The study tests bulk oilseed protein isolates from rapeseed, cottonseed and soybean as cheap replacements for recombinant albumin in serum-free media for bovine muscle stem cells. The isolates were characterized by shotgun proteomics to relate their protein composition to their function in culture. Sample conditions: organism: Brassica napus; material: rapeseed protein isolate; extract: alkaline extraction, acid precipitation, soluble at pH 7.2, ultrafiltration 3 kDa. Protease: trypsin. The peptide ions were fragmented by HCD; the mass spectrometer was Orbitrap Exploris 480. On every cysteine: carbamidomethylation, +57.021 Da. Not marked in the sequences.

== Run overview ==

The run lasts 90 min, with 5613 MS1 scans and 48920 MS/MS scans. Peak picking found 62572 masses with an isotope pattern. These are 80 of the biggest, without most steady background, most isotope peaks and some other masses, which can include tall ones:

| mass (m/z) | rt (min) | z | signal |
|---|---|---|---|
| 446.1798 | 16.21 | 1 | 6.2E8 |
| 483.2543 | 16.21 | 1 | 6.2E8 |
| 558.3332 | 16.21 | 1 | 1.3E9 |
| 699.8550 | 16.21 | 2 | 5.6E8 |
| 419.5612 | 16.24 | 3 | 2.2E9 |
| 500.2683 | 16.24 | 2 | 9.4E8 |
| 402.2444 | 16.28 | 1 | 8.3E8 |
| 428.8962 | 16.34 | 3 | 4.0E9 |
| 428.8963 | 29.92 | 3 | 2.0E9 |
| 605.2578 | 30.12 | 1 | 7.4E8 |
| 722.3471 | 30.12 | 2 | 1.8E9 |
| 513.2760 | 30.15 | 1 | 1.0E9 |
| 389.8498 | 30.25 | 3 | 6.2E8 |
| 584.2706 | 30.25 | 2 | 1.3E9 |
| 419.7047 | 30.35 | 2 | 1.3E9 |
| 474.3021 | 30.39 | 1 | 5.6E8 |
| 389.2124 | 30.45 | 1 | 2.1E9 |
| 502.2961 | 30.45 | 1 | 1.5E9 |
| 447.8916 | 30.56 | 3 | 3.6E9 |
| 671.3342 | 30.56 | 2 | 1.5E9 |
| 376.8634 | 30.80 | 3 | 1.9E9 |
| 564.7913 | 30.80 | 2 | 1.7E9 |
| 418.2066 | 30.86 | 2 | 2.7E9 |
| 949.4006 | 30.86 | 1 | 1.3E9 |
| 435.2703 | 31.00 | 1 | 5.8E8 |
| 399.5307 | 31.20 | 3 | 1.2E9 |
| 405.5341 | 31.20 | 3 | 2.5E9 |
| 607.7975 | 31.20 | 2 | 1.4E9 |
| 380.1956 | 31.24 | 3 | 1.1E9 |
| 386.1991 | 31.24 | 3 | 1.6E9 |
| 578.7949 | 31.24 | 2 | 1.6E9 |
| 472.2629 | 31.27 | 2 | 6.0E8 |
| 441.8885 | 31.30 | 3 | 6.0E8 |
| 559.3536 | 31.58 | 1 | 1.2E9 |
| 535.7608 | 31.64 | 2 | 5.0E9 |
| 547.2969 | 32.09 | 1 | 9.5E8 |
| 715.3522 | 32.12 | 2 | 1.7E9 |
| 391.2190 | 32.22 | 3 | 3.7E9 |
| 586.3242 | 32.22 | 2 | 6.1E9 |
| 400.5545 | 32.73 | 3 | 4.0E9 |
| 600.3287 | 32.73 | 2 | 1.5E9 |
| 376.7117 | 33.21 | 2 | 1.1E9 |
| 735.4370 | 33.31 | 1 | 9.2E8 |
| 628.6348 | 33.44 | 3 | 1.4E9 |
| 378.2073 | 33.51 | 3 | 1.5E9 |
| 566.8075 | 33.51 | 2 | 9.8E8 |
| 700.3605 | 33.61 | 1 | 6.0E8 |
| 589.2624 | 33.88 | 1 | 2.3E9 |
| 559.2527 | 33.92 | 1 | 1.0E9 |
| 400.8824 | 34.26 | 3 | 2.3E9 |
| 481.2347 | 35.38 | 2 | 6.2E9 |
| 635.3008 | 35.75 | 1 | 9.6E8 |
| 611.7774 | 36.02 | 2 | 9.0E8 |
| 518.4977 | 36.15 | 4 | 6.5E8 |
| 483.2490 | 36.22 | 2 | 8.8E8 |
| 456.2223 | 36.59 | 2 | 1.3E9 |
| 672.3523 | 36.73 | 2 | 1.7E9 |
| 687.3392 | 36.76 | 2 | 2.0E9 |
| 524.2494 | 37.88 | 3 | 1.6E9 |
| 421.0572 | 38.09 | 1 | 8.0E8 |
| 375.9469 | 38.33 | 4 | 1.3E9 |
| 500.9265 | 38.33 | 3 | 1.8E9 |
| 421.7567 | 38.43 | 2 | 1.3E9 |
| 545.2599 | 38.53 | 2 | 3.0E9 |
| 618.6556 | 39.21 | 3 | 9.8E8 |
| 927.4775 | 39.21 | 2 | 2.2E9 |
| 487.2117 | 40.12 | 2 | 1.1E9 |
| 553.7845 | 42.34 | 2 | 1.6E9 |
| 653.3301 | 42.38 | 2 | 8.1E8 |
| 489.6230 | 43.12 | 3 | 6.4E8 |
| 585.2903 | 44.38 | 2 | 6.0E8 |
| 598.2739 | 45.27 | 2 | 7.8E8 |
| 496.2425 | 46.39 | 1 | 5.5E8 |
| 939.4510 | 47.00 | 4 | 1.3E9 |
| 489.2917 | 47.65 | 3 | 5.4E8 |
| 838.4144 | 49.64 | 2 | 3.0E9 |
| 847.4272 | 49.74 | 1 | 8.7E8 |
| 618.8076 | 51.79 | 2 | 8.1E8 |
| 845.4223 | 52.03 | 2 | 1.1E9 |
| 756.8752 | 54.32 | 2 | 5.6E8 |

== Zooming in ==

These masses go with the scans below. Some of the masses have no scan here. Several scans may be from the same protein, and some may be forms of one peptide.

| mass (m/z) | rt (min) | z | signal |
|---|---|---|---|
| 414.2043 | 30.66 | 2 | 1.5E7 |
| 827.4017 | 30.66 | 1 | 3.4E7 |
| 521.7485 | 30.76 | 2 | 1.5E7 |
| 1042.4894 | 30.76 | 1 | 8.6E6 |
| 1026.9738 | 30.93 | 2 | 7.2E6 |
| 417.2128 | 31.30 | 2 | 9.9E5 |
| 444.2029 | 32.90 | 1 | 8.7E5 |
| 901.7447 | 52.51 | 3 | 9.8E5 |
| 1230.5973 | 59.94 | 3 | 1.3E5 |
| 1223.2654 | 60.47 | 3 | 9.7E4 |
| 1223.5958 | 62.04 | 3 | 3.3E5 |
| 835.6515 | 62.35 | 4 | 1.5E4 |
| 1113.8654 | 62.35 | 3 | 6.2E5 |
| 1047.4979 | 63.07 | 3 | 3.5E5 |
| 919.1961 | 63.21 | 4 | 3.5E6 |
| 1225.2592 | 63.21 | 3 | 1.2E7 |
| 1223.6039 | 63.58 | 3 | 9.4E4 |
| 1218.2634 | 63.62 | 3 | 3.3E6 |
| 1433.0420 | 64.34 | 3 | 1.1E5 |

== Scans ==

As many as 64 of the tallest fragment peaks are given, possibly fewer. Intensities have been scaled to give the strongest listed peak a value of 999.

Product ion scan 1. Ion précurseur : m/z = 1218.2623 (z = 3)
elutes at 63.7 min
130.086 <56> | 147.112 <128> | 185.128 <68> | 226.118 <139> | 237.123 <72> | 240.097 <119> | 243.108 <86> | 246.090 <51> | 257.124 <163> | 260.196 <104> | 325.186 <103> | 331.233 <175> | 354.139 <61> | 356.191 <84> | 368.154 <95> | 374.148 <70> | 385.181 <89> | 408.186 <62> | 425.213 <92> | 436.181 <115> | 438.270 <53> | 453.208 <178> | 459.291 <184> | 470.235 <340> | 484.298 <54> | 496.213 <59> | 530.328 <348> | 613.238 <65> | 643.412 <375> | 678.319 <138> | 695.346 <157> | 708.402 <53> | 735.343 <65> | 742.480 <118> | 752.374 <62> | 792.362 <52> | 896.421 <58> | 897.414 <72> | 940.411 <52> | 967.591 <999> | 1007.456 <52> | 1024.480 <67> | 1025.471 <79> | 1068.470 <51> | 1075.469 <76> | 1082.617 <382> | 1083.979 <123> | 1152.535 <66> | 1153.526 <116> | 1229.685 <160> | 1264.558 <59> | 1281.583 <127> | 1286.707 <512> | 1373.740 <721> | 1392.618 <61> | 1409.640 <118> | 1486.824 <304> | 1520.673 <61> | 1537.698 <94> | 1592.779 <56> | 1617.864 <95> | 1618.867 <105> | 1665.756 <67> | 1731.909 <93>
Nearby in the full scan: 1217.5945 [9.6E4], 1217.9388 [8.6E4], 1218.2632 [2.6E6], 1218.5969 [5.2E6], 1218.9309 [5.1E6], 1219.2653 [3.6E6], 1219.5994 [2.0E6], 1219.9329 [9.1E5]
Fragment assignments: 147.112 -> y1 +K; 260.196 -> y2 +L; 331.233 -> y3 +A; 459.291 -> y4 +Q; 530.328 -> y5 +A; 643.412 -> y6 +L; 742.480 -> y7 +V; 967.591 -> y9 +PQ; 484.298 -> y9^2+; 1082.617 -> y10 +D; 1229.685 -> y11 +F; 1286.707 -> y12 +G; 1373.740 -> y13 +S; 1486.824 -> y14 +L; 1617.864 -> y15 +M; 1731.909 -> y16 +N; 185.128 -> b2 +LA; 356.191 -> b4 +GN; 470.235 -> b5 +N; 695.346 -> b7 +PQ; 752.374 -> b8 +G; 896.421 -> b10 +GS; 1025.471 -> b11 +Q(deam); 1153.526 -> b12 +Q; 1281.583 -> b13 +Q; 1409.640 -> b14 +Q; 1537.698 -> b15 +Q; 1665.756 -> b16 +Q; 130.086 -> y1-NH3; 453.208 -> b5-NH3; 678.319 -> b7-NH3; 735.343 -> b8-NH3; 792.362 -> b9-NH3; 1007.456 -> b11-H2O; 1264.558 -> b13-NH3; 1392.618 -> b14-NH3; 1520.673 -> b15-NH3; 226.118 -> internal PQ; 243.108 -> internal QN; 246.090 -> internal NM; 257.124 -> internal QQ; 325.186 -> internal PQV; 374.148 -> internal QNM; 385.181 -> internal QQQ; 438.270 -> internal PQVL; 1618.867 -> y15 13C
Proposed peptide: LAGNNPQGGSQ(deam)QQQQQQQNMLSGFDPQVLAQALK
Probability correct: 40%
Other contenders: LAGNNPQGGSQQQ(deam)QQQQQNMLSGFDPQVLAQALK (30%); LAGNNPQGGSQQ(deam)QQQQQQNMLSGFDPQVLAQALK (25%)
The peaks do not settle the modification site.
Protein: Cruciferin CRU1 (CRU1, P33525)

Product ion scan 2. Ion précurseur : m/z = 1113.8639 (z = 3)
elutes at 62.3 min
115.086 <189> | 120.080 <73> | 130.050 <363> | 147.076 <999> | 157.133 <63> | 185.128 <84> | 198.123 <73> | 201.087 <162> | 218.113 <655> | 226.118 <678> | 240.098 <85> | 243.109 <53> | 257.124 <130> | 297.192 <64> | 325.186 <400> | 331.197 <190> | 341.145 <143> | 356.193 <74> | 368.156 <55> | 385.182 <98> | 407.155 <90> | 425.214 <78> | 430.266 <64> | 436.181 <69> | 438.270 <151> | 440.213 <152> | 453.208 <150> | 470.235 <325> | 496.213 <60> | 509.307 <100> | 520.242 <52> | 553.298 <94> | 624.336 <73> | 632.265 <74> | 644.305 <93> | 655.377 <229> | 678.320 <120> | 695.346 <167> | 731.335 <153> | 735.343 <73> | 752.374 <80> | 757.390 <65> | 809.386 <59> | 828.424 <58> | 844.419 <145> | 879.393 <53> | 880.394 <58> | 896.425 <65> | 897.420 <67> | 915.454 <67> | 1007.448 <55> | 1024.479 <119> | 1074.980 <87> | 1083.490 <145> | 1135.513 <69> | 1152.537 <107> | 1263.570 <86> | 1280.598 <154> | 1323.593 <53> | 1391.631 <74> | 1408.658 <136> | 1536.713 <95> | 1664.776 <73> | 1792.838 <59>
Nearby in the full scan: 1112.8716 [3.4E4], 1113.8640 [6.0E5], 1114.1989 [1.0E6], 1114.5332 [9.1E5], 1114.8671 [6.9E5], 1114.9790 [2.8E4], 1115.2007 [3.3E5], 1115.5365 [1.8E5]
Fragment assignments: 147.076 -> y1 +Q; 218.113 -> y2 +A; 331.197 -> y3 +L; 430.266 -> y4 +V; 655.377 -> y6 +PQ; 185.128 -> b2 +LA; 356.193 -> b4 +GN; 470.235 -> b5 +N; 695.346 -> b7 +PQ; 752.374 -> b8 +G; 809.386 -> b9 +G; 896.425 -> b10 +S; 1024.479 -> b11 +Q; 1152.537 -> b12 +Q; 1280.598 -> b13 +Q; 1408.658 -> b14 +Q; 1536.713 -> b15 +Q; 1664.776 -> b16 +Q; 1792.838 -> b17 +Q; 130.050 -> y1-NH3; 201.087 -> y2-NH3; 453.208 -> b5-NH3; 678.320 -> b7-NH3; 735.343 -> b8-NH3; 879.393 -> b10-NH3; 1007.448 -> b11-NH3; 1135.513 -> b12-NH3; 1263.570 -> b13-NH3; 1391.631 -> b14-NH3; 157.133 -> a2; 198.123 -> internal PQ-CO; 226.118 -> internal PQ; 243.109 -> internal QN; 257.124 -> internal QQ; 325.186 -> internal PQV; 341.145 -> internal DPQ; 385.182 -> internal QQQ; 407.155 -> internal SGFD; 438.270 -> internal PQVL; 440.213 -> internal DPQV; 509.307 -> internal PQVLA; 120.080 -> imm F; 880.394 -> b10-NH3 13C
Proposed peptide: LAGNNPQGGSQQQQQQQQNMLSGFDPQVLAQ
Probability correct: 99%
Protein: Cruciferin CRU1 (CRU1, P33525)

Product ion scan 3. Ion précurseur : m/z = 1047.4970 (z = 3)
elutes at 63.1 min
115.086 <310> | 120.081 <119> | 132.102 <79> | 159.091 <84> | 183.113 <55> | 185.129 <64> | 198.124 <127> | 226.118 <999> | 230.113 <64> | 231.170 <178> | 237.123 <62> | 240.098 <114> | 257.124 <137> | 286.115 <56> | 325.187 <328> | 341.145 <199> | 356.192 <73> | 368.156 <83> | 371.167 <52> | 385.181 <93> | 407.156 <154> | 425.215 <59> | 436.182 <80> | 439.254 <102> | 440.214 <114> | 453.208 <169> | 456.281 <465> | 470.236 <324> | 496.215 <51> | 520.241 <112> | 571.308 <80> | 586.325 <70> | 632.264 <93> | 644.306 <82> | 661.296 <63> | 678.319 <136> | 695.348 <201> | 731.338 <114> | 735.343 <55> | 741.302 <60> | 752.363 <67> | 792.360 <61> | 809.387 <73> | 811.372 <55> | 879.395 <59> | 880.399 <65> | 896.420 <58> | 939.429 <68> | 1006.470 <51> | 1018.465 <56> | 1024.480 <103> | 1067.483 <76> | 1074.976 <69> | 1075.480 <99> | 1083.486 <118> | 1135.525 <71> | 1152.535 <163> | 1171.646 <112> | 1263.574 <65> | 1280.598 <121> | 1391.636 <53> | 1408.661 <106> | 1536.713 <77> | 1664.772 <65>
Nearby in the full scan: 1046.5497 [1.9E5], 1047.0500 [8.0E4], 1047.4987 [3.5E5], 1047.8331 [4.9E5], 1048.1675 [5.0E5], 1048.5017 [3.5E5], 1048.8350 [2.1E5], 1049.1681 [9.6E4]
Compared with scan 2, the neutral mass is about 199.10 Da lighter. Recurring here: that scan's b9, b10, b11, b12, b13, b14, b15 and b16. Shifted by that mass: scan 2's y3 to 132.102 (y1 here), y4 to 231.170 (y2 here), y6 to 456.281 (y4 here).
Fragment assignments: 132.102 -> y1 +L; 231.170 -> y2 +V; 456.281 -> y4 +PQ; 571.308 -> y5 +D; 185.129 -> b2 +LA; 356.192 -> b4 +GN; 470.236 -> b5 +N; 695.348 -> b7 +PQ; 752.363 -> b8 +G; 809.387 -> b9 +G; 896.420 -> b10 +S; 1024.480 -> b11 +Q; 1152.535 -> b12 +Q; 1280.598 -> b13 +Q; 1408.661 -> b14 +Q; 1536.713 -> b15 +Q; 1664.772 -> b16 +Q; 439.254 -> y4-NH3; 453.208 -> b5-NH3; 678.319 -> b7-NH3; 735.343 -> b8-NH3; 792.360 -> b9-NH3; 879.395 -> b10-NH3; 1006.470 -> b11-H2O; 1263.574 -> b13-NH3; 1391.636 -> b14-NH3; 198.124 -> internal PQ-CO; 226.118 -> internal PQ; 257.124 -> internal QQ; 286.115 -> internal GNN; 325.187 -> internal PQV; 341.145 -> internal DPQ; 371.167 -> internal QQN; 385.181 -> internal QQQ; 407.156 -> internal SGFD; 440.214 -> internal DPQV; 120.081 -> imm F; 880.399 -> b10-NH3 13C
Proposed peptide: LAGNNPQGGSQQQQQQQQNMLSGFDPQVL
Probability correct: 99%
Protein: Cruciferin CRU1 (CRU1, P33525)

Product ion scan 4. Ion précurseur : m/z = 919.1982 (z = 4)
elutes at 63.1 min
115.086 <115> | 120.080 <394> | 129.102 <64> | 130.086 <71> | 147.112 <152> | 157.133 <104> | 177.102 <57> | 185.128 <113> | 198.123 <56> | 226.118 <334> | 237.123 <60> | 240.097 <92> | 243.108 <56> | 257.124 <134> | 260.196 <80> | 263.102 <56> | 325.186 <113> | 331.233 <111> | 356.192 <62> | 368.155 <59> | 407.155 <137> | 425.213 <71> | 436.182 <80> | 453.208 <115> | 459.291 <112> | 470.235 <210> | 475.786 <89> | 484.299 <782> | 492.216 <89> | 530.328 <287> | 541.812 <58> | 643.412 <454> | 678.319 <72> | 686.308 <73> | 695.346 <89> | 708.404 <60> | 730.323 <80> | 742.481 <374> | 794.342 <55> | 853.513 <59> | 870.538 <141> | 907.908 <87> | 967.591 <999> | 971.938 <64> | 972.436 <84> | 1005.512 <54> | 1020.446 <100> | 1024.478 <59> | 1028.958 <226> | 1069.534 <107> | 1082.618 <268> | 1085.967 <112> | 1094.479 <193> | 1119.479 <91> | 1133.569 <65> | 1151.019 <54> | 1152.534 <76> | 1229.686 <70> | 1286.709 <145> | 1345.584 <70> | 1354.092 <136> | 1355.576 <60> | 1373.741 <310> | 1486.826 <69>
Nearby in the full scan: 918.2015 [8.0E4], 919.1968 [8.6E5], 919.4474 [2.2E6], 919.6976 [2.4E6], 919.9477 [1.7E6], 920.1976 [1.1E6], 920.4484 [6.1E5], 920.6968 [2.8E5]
Fragment assignments: -
Proposed peptide: unidentified

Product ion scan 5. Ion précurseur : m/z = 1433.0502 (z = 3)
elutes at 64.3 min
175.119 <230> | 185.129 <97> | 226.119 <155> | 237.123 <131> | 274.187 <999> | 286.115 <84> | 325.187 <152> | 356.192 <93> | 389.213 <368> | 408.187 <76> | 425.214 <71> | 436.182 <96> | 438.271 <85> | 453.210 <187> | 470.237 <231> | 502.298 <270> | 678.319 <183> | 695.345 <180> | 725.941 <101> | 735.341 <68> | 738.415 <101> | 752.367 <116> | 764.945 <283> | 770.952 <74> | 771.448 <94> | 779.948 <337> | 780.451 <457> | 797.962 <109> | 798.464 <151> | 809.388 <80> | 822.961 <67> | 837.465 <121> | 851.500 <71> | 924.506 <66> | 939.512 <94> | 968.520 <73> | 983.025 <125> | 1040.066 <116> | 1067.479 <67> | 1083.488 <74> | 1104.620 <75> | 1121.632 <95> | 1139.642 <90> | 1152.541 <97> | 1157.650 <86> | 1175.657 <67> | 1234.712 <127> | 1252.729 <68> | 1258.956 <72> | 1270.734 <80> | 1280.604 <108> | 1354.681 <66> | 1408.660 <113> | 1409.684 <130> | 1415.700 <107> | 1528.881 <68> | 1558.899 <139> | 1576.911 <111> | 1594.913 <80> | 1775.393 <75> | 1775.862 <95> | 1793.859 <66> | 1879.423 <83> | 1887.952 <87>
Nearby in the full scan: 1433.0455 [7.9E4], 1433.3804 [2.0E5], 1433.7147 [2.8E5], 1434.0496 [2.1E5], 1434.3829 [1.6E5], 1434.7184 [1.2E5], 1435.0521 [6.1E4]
Fragment assignments: 175.119 -> y1 +R; 274.187 -> y2 +V; 389.213 -> y3 +D; 502.298 -> y4 +I; 1104.620 -> y8; 1175.657 -> y9 +A; 185.129 -> b2 +LA; 356.192 -> b4 +GN; 470.237 -> b5 +N; 695.345 -> b7 +PQ; 752.367 -> b8 +G; 809.388 -> b9 +G; 1152.541 -> b12 +SQQ; 1280.604 -> b13 +Q; 1408.660 -> b14 +Q; 1157.650 -> y9-H2O; 1270.734 -> y10-H2O; 1594.913 -> y13-H2O; 797.962 -> y13-H2O^2+; 453.210 -> b5-NH3; 678.319 -> b7-NH3; 735.341 -> b8-NH3; 226.119 -> internal PQ; 286.115 -> internal GNN; 325.187 -> internal PQV; 438.271 -> internal PQVL; 798.464 -> y13-H2O^2+ 13C
Proposed peptide: LAGNNPQGGSQQQQQQQQNMLSGFDPQVLAQALK(hex)IDVR
Probability correct: 40%
Other contenders: other (60%)
Protein: Cruciferin CRU1 (CRU1, P33525), if the peptide is right

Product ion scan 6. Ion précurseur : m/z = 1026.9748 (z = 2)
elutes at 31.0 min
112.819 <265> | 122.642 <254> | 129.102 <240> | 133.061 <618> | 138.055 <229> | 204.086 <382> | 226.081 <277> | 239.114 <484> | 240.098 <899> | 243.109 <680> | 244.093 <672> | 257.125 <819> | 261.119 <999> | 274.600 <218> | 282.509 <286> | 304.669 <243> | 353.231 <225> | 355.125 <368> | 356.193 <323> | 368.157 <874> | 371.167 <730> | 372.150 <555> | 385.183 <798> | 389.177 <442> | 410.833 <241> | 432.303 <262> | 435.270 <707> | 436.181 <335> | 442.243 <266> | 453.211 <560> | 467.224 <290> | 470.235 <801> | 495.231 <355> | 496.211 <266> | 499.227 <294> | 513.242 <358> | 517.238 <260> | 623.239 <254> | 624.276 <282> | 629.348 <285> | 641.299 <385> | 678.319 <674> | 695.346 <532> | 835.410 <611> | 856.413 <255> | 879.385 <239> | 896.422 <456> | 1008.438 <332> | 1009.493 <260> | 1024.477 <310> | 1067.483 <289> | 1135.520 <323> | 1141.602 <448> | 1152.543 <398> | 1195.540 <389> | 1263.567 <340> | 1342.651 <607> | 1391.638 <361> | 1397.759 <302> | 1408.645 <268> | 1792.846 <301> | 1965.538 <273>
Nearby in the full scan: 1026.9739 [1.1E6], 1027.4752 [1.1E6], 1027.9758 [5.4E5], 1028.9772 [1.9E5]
Relative to scan 3, this peptide measures about 1087.53 Da lighter. The peaks in common include that scan's b4, b5, b7, b10, b11, b12 and b14.
Fragment assignments: 133.061 -> y1 +N; 261.119 -> y2 +Q; 389.177 -> y3 +Q; 517.238 -> y4 +Q; 356.193 -> b4; 470.235 -> b5 +N; 695.346 -> b7 +PQ; 896.422 -> b10 +GGS; 1024.477 -> b11 +Q; 1152.543 -> b12 +Q; 1408.645 -> b14 +QQ; 1792.846 -> b17 +QQQ; 243.109 -> y2-H2O; 244.093 -> y2-NH3; 371.167 -> y3-H2O; 372.150 -> y3-NH3; 499.227 -> y4-H2O; 453.211 -> b5-NH3; 678.319 -> b7-NH3; 879.385 -> b10-NH3; 1135.520 -> b12-NH3; 1263.567 -> b13-NH3; 1391.638 -> b14-NH3; 442.243 -> a5; 385.183 -> internal QQQ; 513.242 -> internal QQQQ
Proposed peptide: LAGNNPQGGSQQQQQQQQN
Probability correct: 99%
Protein: Cruciferin CRU1 (CRU1, P33525)

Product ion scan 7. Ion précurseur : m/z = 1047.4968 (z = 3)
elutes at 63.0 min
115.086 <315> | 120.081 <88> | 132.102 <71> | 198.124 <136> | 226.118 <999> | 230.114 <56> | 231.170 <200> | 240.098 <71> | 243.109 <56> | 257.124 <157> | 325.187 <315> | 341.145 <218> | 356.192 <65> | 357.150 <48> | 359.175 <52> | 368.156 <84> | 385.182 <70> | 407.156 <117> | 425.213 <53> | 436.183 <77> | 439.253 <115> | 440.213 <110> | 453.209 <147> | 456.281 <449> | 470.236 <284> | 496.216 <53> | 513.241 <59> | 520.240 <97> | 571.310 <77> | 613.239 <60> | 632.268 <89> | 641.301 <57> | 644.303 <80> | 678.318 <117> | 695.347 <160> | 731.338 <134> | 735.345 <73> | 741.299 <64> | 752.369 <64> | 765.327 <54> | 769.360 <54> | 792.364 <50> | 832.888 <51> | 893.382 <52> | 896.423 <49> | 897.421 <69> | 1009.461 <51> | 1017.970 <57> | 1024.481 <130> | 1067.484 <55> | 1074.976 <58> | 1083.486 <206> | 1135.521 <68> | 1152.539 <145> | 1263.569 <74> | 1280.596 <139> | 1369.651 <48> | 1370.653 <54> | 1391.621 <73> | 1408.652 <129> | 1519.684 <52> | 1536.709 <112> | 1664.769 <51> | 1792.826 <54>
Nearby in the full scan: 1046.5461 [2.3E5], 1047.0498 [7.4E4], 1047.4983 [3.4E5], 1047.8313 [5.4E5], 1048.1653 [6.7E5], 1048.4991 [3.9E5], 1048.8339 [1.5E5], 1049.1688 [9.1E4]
The same precursor as scan 3 and at about the same time. Shared peaks include that scan's b13, b14, b15, b16, y1, y2, y4 and y5.
Fragment assignments: 132.102 -> y1 +L; 231.170 -> y2 +V; 456.281 -> y4 +PQ; 571.310 -> y5 +D; 356.192 -> b4; 470.236 -> b5 +N; 695.347 -> b7 +PQ; 752.369 -> b8 +G; 896.423 -> b10 +GS; 1024.481 -> b11 +Q; 1152.539 -> b12 +Q; 1280.596 -> b13 +Q; 1408.652 -> b14 +Q; 1536.709 -> b15 +Q; 1664.769 -> b16 +Q; 1792.826 -> b17 +Q; 439.253 -> y4-NH3; 453.209 -> b5-NH3; 678.318 -> b7-NH3; 735.345 -> b8-NH3; 792.364 -> b9-NH3; 1135.521 -> b12-NH3; 1263.569 -> b13-NH3; 1391.621 -> b14-NH3; 1519.684 -> b15-NH3; 198.124 -> internal PQ-CO; 226.118 -> internal PQ; 243.109 -> internal QN; 257.124 -> internal QQ; 325.187 -> internal PQV; 341.145 -> internal DPQ; 357.150 -> internal AGNN; 359.175 -> internal NML; 385.182 -> internal QQQ; 407.156 -> internal SGFD; 440.213 -> internal DPQV; 513.241 -> internal QQQQ; 120.081 -> imm F
Proposed peptide: LAGNNPQGGSQQQQQQQQNMLSGFDPQVL
Probability correct: 99%
Protein: Cruciferin CRU1 (CRU1, P33525)

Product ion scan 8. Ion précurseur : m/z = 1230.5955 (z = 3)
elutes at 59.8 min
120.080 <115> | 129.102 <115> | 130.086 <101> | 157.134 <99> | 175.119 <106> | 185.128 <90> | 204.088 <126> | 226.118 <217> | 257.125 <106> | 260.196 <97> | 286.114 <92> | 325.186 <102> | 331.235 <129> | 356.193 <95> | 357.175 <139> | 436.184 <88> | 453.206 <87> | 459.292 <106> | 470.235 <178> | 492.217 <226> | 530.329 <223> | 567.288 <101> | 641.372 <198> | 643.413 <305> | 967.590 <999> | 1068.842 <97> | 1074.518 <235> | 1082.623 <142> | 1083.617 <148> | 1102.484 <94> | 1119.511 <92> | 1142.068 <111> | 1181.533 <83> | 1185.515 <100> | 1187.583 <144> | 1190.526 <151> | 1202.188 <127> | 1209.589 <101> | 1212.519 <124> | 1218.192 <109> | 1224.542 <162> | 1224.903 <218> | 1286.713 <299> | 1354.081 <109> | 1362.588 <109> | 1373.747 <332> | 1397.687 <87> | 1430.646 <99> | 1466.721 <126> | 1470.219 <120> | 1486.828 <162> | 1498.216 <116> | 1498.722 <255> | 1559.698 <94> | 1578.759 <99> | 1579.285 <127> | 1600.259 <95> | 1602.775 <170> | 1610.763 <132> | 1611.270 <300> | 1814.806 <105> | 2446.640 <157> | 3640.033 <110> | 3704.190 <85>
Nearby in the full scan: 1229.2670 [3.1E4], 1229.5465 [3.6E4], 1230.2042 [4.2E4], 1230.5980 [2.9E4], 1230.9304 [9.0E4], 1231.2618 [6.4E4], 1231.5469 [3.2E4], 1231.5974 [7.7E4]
Fragment assignments: -
Proposed peptide: unknown

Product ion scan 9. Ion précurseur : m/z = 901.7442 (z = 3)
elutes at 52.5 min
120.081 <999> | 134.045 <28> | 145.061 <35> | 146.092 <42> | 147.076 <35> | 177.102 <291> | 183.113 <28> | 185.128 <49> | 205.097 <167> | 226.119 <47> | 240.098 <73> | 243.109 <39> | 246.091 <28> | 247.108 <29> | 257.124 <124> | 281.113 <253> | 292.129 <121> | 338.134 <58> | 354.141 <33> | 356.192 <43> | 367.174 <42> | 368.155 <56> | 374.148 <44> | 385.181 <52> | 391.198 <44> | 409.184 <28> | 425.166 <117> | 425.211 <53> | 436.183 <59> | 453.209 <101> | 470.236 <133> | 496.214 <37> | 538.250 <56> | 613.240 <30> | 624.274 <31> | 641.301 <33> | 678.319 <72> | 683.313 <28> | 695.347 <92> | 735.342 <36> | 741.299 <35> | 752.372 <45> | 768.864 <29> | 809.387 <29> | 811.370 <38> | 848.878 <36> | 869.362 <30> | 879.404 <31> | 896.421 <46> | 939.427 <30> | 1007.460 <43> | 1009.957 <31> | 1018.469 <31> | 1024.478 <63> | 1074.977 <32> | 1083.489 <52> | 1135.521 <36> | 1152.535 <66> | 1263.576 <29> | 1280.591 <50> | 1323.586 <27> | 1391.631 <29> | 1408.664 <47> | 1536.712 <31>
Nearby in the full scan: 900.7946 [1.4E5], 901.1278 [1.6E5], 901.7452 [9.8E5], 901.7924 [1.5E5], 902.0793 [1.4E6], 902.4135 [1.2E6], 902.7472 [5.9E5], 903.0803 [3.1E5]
Relative to scan 7, the neutral mass is about 437.26 Da lighter. The peaks in common include that scan's b7, b8, b10, b11, b12, b13, b14 and b15.
Fragment assignments: 134.045 -> y1 +D; 281.113 -> y2 +F; 338.134 -> y3 +G; 425.166 -> y4 +S; 538.250 -> y5 +L; 185.128 -> b2 +LA; 356.192 -> b4 +GN; 470.236 -> b5 +N; 695.347 -> b7 +PQ; 752.372 -> b8 +G; 809.387 -> b9 +G; 896.421 -> b10 +S; 1024.478 -> b11 +Q; 1152.535 -> b12 +Q; 1280.591 -> b13 +Q; 1408.664 -> b14 +Q; 1536.712 -> b15 +Q; 453.209 -> b5-NH3; 678.319 -> b7-NH3; 735.342 -> b8-NH3; 1007.460 -> b11-NH3; 1135.521 -> b12-NH3; 1263.576 -> b13-NH3; 1391.631 -> b14-NH3; 145.061 -> internal GS; 177.102 -> internal GF-CO; 205.097 -> internal GF; 226.119 -> internal PQ; 243.109 -> internal QN; 246.091 -> internal NM; 257.124 -> internal QQ; 292.129 -> internal SGF; 374.148 -> internal QNM; 385.181 -> internal QQQ; 120.081 -> imm F
Proposed peptide: LAGNNPQGGSQQQQQQQQNMLSGFD
Probability correct: 99%
Protein: Cruciferin CRU1 (CRU1, P33525)

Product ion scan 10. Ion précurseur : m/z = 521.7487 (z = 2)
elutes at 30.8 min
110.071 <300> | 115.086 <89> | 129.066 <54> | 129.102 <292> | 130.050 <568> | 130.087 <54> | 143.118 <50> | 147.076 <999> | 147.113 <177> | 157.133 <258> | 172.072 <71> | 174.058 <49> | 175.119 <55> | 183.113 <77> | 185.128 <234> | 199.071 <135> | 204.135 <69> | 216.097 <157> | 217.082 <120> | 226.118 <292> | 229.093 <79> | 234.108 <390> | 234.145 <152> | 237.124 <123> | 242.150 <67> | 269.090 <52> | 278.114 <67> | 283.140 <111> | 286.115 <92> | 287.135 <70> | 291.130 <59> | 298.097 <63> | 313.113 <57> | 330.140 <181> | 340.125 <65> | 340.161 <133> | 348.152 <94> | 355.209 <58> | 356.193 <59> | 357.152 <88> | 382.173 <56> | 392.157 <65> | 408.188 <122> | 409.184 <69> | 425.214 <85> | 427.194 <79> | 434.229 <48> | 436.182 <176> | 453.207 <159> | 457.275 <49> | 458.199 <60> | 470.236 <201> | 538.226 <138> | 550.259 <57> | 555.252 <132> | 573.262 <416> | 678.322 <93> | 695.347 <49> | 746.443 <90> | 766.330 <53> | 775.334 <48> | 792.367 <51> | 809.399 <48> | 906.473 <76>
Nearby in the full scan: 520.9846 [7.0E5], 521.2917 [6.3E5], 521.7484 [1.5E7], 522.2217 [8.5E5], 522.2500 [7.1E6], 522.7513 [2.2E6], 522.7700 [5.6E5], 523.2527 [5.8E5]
Against scan 6, this peptide measures about 1010.45 Da lighter. Recurring here: that scan's b4, b5 and b7.
Fragment assignments: 147.076 -> y1 +Q; 234.108 -> y2 +S; 291.130 -> y3 +G; 348.152 -> y4 +G; 573.262 -> y6 +PQ; 185.128 -> b2 +LA; 242.150 -> b3 +G; 356.193 -> b4 +N; 470.236 -> b5 +N; 695.347 -> b7 +PQ; 129.066 -> y1-H2O; 130.050 -> y1-NH3; 216.097 -> y2-H2O; 217.082 -> y2-NH3; 330.140 -> y4-H2O; 458.199 -> y5-H2O; 555.252 -> y6-H2O; 453.207 -> b5-NH3; 550.259 -> b6-NH3; 678.322 -> b7-NH3; 792.367 -> b9-NH3; 157.133 -> a2; 172.072 -> internal GN; 226.118 -> internal PQ; 229.093 -> internal NN; 283.140 -> internal PQG; 286.115 -> internal GNN; 340.161 -> internal NPQ; 357.152 -> internal AGNN; 427.194 -> internal PQGGS
Proposed peptide: LAGNNPQGGSQ
Probability correct: 99%
Protein: Cruciferin CRU1 (CRU1, P33525)

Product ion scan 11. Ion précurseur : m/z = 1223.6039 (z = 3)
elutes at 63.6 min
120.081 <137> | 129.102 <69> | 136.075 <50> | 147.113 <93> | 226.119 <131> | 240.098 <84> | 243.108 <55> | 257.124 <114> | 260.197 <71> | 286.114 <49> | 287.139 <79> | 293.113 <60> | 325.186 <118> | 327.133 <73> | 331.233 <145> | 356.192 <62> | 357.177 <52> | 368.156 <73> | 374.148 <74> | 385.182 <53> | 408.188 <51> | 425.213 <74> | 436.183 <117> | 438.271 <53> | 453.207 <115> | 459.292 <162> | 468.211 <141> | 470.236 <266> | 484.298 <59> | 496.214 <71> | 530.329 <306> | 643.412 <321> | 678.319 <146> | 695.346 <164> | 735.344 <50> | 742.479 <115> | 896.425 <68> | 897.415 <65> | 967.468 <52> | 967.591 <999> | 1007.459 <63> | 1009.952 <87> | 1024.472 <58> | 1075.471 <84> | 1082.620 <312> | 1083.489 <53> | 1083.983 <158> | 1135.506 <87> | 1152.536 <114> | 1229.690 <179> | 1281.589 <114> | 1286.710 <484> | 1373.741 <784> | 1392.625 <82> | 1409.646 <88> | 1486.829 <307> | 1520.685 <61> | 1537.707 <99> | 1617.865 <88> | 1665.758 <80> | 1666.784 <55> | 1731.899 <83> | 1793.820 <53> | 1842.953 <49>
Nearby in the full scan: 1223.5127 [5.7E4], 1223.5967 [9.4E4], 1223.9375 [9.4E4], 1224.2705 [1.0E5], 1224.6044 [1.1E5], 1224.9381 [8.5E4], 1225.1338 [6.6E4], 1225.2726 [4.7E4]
Relative to scan 2, the neutral mass is about 329.22 Da heavier. The peaks in common include that scan's b4, b5, b7, b10, b11 and b12.
Fragment assignments: 147.113 -> y1 +K; 260.197 -> y2 +L; 331.233 -> y3 +A; 459.292 -> y4 +Q; 530.329 -> y5 +A; 643.412 -> y6 +L; 742.479 -> y7 +V; 967.591 -> y9 +PQ; 484.298 -> y9^2+; 1082.620 -> y10 +D; 1229.690 -> y11 +F; 1286.710 -> y12 +G; 1373.741 -> y13 +S; 1486.829 -> y14 +L; 356.192 -> b4; 470.236 -> b5 +N; 695.346 -> b7 +PQ; 896.425 -> b10 +GGS; 1024.472 -> b11 +Q; 1152.536 -> b12 +Q; 1281.589 -> b13 +Q(deam); 1409.646 -> b14 +Q; 1537.707 -> b15 +Q; 1665.758 -> b16 +Q; 1793.820 -> b17 +Q; 129.102 -> y1-H2O; 453.207 -> b5-NH3; 678.319 -> b7-NH3; 735.344 -> b8-NH3; 1007.459 -> b11-NH3; 1135.506 -> b12-NH3; 1392.625 -> b14-NH3; 1520.685 -> b15-NH3; 226.119 -> internal PQ; 243.108 -> internal QN; 257.124 -> internal QQ; 286.114 -> internal GNN; 325.186 -> internal PQV; 385.182 -> internal QQQ; 438.271 -> internal PQVL; 120.081 -> imm F
Proposed peptide: LAGNNPQGGSQQQ(deam)QQQQQNM(ox)LSGFDPQVLAQALK
Probability correct: 65%
Other contenders: LAGNNPQGGSQQQQ(deam)QQQQNM(ox)LSGFDPQVLAQALK (10%); LAGNNPQGGSQQ(deam)QQQQQQNM(ox)LSGFDPQVLAQALK (5%); other (20%)
The peaks do not settle the modification site.
Protein: Cruciferin CRU1 (CRU1, P33525)

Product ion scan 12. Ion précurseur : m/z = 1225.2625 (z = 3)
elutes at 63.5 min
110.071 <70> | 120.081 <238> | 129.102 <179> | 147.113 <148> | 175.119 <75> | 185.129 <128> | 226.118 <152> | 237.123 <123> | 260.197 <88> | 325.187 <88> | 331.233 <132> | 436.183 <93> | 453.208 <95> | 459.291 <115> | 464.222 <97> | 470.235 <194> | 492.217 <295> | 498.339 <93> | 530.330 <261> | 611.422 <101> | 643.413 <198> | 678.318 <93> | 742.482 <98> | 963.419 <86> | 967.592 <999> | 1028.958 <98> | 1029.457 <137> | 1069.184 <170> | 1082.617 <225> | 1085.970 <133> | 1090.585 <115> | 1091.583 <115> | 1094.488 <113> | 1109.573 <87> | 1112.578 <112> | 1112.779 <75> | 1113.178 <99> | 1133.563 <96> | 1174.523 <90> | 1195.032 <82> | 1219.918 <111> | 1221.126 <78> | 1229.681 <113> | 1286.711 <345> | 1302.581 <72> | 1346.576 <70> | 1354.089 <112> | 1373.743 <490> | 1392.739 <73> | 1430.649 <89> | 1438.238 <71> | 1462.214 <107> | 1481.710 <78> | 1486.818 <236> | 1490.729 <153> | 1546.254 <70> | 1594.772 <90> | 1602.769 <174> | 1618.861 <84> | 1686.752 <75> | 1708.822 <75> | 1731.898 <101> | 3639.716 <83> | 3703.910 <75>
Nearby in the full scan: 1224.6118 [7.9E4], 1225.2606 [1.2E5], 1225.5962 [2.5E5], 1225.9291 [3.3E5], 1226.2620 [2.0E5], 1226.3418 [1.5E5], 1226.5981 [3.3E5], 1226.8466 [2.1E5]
Fragment assignments: -
Proposed peptide: no peptide assigned

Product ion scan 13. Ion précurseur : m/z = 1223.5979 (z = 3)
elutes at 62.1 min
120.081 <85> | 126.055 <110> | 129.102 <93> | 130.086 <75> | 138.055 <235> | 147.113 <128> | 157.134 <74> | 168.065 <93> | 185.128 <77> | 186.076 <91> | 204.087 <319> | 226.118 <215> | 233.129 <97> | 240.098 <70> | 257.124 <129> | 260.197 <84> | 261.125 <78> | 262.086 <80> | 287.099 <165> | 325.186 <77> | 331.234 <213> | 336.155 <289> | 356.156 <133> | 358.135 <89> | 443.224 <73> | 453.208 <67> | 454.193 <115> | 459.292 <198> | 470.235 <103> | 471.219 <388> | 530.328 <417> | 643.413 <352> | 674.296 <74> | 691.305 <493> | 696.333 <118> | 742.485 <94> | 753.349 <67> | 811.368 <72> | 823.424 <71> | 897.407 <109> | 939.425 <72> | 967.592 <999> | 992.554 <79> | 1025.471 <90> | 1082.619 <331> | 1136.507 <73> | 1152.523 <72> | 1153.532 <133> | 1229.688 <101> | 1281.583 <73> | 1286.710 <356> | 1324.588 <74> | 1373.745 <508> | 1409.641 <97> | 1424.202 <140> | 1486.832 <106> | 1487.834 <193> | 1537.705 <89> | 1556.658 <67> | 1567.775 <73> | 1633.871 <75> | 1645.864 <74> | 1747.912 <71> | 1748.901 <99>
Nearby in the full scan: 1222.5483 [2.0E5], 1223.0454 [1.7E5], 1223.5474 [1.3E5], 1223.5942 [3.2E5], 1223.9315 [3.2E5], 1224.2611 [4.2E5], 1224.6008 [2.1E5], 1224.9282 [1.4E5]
Fragment assignments: 147.113 -> y1 +K; 260.197 -> y2 +L; 331.234 -> y3 +A; 459.292 -> y4 +Q; 530.328 -> y5 +A; 643.413 -> y6 +L; 742.485 -> y7 +V; 967.592 -> y9 +PQ; 1082.619 -> y10 +D; 1229.688 -> y11 +F; 1286.710 -> y12 +G; 1373.745 -> y13 +S; 1486.832 -> y14 +L; 1633.871 -> y15 +M(ox); 1747.912 -> y16 +N; 185.128 -> b2 +LA; 471.219 -> b5 +GN(deam)N; 696.333 -> b7 +PQ; 753.349 -> b8 +G; 897.407 -> b10 +GS; 1025.471 -> b11 +Q; 1153.532 -> b12 +Q; 1281.583 -> b13 +Q; 1409.641 -> b14 +Q; 1537.705 -> b15 +Q; 129.102 -> y1-H2O; 130.086 -> y1-NH3; 453.208 -> b5-H2O; 454.193 -> b5-NH3; 1136.507 -> b12-NH3; 157.134 -> a2; 443.224 -> a5; 226.118 -> internal PQ; 257.124 -> internal QQ; 261.125 -> internal M(ox)L; 262.086 -> internal NM(ox); 287.099 -> internal GN(deam)N; 325.186 -> internal PQV; 358.135 -> internal AGN(deam)N; 120.081 -> imm F; 1748.901 -> y16 13C
Proposed peptide: LAGN(deam)NPQGGSQQQQQQQQNM(ox)LSGFDPQVLAQALK
Probability correct: 50%
Other contenders: LAGNN(deam)PQGGSQQQQQQQQNM(ox)LSGFDPQVLAQALK (45%)
The peaks do not settle the modification site.
Protein: Cruciferin CRU1 (CRU1, P33525)

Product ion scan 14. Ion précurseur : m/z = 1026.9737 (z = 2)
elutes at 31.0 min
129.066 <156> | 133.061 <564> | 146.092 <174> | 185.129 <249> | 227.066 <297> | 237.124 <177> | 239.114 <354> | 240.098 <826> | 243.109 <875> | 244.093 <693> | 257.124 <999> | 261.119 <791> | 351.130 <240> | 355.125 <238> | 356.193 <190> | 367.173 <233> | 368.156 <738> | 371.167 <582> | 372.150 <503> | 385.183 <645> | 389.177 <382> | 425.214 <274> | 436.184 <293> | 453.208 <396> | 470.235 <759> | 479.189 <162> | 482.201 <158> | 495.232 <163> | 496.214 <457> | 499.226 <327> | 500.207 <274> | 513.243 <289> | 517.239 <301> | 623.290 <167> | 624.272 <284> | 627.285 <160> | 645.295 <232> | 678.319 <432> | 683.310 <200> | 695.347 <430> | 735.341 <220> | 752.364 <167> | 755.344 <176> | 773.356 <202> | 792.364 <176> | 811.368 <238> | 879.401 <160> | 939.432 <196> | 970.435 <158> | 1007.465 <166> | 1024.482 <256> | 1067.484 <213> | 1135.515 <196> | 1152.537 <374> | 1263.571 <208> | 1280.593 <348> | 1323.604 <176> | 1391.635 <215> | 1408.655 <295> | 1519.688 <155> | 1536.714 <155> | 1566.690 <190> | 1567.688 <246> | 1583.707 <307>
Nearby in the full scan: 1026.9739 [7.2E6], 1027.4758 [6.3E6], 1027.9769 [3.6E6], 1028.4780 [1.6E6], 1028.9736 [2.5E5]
Same precursor as scan 6 and at about the same time. The peaks in common include that scan's b7, b11, b12, b14, y1, y2, y3 and y4.
Fragment assignments: 133.061 -> y1 +N; 261.119 -> y2 +Q; 389.177 -> y3 +Q; 517.239 -> y4 +Q; 645.295 -> y5 +Q; 773.356 -> y6 +Q; 1583.707 -> y14; 185.129 -> b2 +LA; 356.193 -> b4 +GN; 470.235 -> b5 +N; 695.347 -> b7 +PQ; 752.364 -> b8 +G; 1024.482 -> b11 +GSQ; 1152.537 -> b12 +Q; 1280.593 -> b13 +Q; 1408.655 -> b14 +Q; 1536.714 -> b15 +Q; 243.109 -> y2-H2O; 244.093 -> y2-NH3; 371.167 -> y3-H2O; 372.150 -> y3-NH3; 499.226 -> y4-H2O; 500.207 -> y4-NH3; 1566.690 -> y14-NH3; 453.208 -> b5-NH3; 678.319 -> b7-NH3; 735.341 -> b8-NH3; 792.364 -> b9-NH3; 879.401 -> b10-NH3; 1135.515 -> b12-NH3; 1263.571 -> b13-NH3; 1391.635 -> b14-NH3; 1519.688 -> b15-NH3; 129.066 -> internal AG; 257.124 -> internal QQ; 385.183 -> internal QQQ; 513.243 -> internal QQQQ; 1567.688 -> y14-NH3 13C
Proposed peptide: LAGNNPQGGSQQQQQQQQN
Probability correct: 99%
Protein: Cruciferin CRU1 (CRU1, P33525)

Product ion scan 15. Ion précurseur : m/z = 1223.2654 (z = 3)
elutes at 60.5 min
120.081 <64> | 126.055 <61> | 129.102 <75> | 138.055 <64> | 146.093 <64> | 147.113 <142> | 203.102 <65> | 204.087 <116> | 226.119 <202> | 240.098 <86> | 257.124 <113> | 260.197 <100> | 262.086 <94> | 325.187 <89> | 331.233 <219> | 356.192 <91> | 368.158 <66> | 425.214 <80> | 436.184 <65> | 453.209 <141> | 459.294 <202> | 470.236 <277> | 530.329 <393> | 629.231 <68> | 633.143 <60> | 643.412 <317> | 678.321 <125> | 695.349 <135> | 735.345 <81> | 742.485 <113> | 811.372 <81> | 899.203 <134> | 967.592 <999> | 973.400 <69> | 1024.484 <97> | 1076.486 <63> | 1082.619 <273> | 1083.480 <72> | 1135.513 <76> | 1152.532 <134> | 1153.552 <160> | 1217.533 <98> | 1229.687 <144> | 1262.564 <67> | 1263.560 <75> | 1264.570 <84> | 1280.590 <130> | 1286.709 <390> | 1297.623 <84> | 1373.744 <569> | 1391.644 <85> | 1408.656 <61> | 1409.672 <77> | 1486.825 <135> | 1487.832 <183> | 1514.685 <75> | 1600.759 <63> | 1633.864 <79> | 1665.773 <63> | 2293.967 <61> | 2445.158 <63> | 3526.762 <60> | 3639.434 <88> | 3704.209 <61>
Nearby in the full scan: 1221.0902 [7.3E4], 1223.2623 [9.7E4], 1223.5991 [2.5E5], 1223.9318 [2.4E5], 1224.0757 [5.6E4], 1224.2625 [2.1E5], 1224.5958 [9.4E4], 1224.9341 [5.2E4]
Compared with scan 2, this peptide measures about 328.20 Da heavier. Recurring here: that scan's b4, b5, b7, b11, b12, b13 and b14.
Fragment assignments: 147.113 -> y1 +K; 260.197 -> y2 +L; 331.233 -> y3 +A; 459.294 -> y4 +Q; 530.329 -> y5 +A; 643.412 -> y6 +L; 742.485 -> y7 +V; 967.592 -> y9 +PQ; 1082.619 -> y10 +D; 1229.687 -> y11 +F; 1286.709 -> y12 +G; 1373.744 -> y13 +S; 1486.825 -> y14 +L; 1633.864 -> y15 +M(ox); 356.192 -> b4; 470.236 -> b5 +N; 695.349 -> b7 +PQ; 1024.484 -> b11; 1152.532 -> b12 +Q; 1280.590 -> b13 +Q; 1408.656 -> b14 +Q; 129.102 -> y1-H2O; 453.209 -> b5-NH3; 678.321 -> b7-NH3; 735.345 -> b8-NH3; 1135.513 -> b12-NH3; 1263.560 -> b13-NH3; 1391.644 -> b14-NH3; 226.119 -> internal PQ; 257.124 -> internal QQ; 262.086 -> internal NM(ox); 325.187 -> internal PQV; 120.081 -> imm F; 1264.570 -> b13-NH3 13C; 1409.672 -> b14 13C; 1487.832 -> y14 13C
Proposed peptide: LAGNNPQGGSQQQQQQQQNM(ox)LSGFDPQVLAQALK
Probability correct: 99%
Protein: Cruciferin CRU1 (CRU1, P33525)

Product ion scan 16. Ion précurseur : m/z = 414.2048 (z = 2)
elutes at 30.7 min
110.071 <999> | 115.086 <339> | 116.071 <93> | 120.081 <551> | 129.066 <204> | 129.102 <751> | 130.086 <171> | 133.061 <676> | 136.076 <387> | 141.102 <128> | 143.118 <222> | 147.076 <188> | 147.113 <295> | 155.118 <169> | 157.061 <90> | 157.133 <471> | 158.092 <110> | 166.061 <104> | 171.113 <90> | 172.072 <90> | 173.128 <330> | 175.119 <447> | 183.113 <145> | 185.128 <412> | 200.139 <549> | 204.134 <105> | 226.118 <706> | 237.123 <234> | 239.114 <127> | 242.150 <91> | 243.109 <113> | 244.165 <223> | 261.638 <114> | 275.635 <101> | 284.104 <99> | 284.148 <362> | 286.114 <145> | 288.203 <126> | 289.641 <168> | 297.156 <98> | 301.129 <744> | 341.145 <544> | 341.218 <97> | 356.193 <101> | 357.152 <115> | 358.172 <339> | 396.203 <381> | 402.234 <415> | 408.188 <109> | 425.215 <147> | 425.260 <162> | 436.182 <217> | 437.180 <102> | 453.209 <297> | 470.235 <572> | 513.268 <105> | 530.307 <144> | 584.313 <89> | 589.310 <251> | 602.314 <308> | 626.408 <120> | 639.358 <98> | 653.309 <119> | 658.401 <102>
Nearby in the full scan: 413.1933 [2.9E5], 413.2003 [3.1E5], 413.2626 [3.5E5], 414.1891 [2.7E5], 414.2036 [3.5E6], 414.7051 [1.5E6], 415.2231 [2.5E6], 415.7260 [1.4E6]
Compared with scan 10, the neutral mass is about 215.09 Da lighter. Recurring here: that scan's b2, b3, b4 and b5. Shifted by that mass: scan 10's y4 to 133.061 (y2 here), y6 to 358.172 (y4 here).
Fragment assignments: 133.061 -> y2 +GG; 358.172 -> y4 +PQ; 185.128 -> b2 +LA; 242.150 -> b3 +G; 356.193 -> b4 +N; 470.235 -> b5 +N; 243.109 -> y3-H2O; 341.145 -> y4-NH3; 453.209 -> b5-NH3; 157.133 -> a2; 286.114 -> internal GNN; 357.152 -> internal AGNN
Proposed peptide: LAGNNPQGG
Probability correct: 98%
Protein: Cruciferin CRU1 (CRU1, P33525)

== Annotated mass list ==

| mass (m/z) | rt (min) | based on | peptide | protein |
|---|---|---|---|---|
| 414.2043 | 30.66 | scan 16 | LAGNNPQGG | CRU1 |
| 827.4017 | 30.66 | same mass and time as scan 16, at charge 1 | LAGNNPQGG | CRU1 |
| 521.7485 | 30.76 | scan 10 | LAGNNPQGGSQ | CRU1 |
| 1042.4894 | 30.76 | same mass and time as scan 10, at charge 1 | LAGNNPQGGSQ | CRU1 |
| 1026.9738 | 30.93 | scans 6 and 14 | LAGNNPQGGSQQQQQQQQN | CRU1 |
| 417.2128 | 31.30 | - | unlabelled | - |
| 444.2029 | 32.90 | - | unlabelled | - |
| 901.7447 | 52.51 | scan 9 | LAGNNPQGGSQQQQQQQQNMLSGFD | CRU1 |
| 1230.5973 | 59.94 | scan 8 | unlabelled | - |
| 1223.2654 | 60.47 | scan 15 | LAGNNPQGGSQQQQQQQQNM(ox)LSGFDPQVLAQALK | CRU1 |
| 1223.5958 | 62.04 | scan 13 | LAGN(deam)NPQGGSQQQQQQQQNM(ox)LSGFDPQVLAQALK (site uncertain) | CRU1 |
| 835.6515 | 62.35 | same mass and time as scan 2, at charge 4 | LAGNNPQGGSQQQQQQQQNMLSGFDPQVLAQ | CRU1 |
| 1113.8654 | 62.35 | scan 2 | LAGNNPQGGSQQQQQQQQNMLSGFDPQVLAQ | CRU1 |
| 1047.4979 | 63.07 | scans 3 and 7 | LAGNNPQGGSQQQQQQQQNMLSGFDPQVL | CRU1 |
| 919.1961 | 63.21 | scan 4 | unlabelled | - |
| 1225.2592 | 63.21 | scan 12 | unlabelled | - |
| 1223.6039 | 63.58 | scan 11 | LAGNNPQGGSQQQ(deam)QQQQQNM(ox)LSGFDPQVLAQALK (site uncertain) | CRU1 |
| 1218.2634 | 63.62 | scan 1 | LAGNNPQGGSQ(deam)QQQQQQQNMLSGFDPQVLAQALK (site uncertain) | CRU1 |
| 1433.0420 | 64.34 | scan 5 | LAGNNPQGGSQQQQQQQQNMLSGFDPQVLAQALK(hex)IDVR (only a guess) | CRU1, if the peptide is right |

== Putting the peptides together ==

- Scans 1, 2, 3, 6, 7, 9, 10, 11, 13, 14, 15 and 16: 7 peptides of Cruciferin CRU1 (CRU1, P33525). These scans cover residues 231-264 of its 509 residues. Scan 5 may belong here too.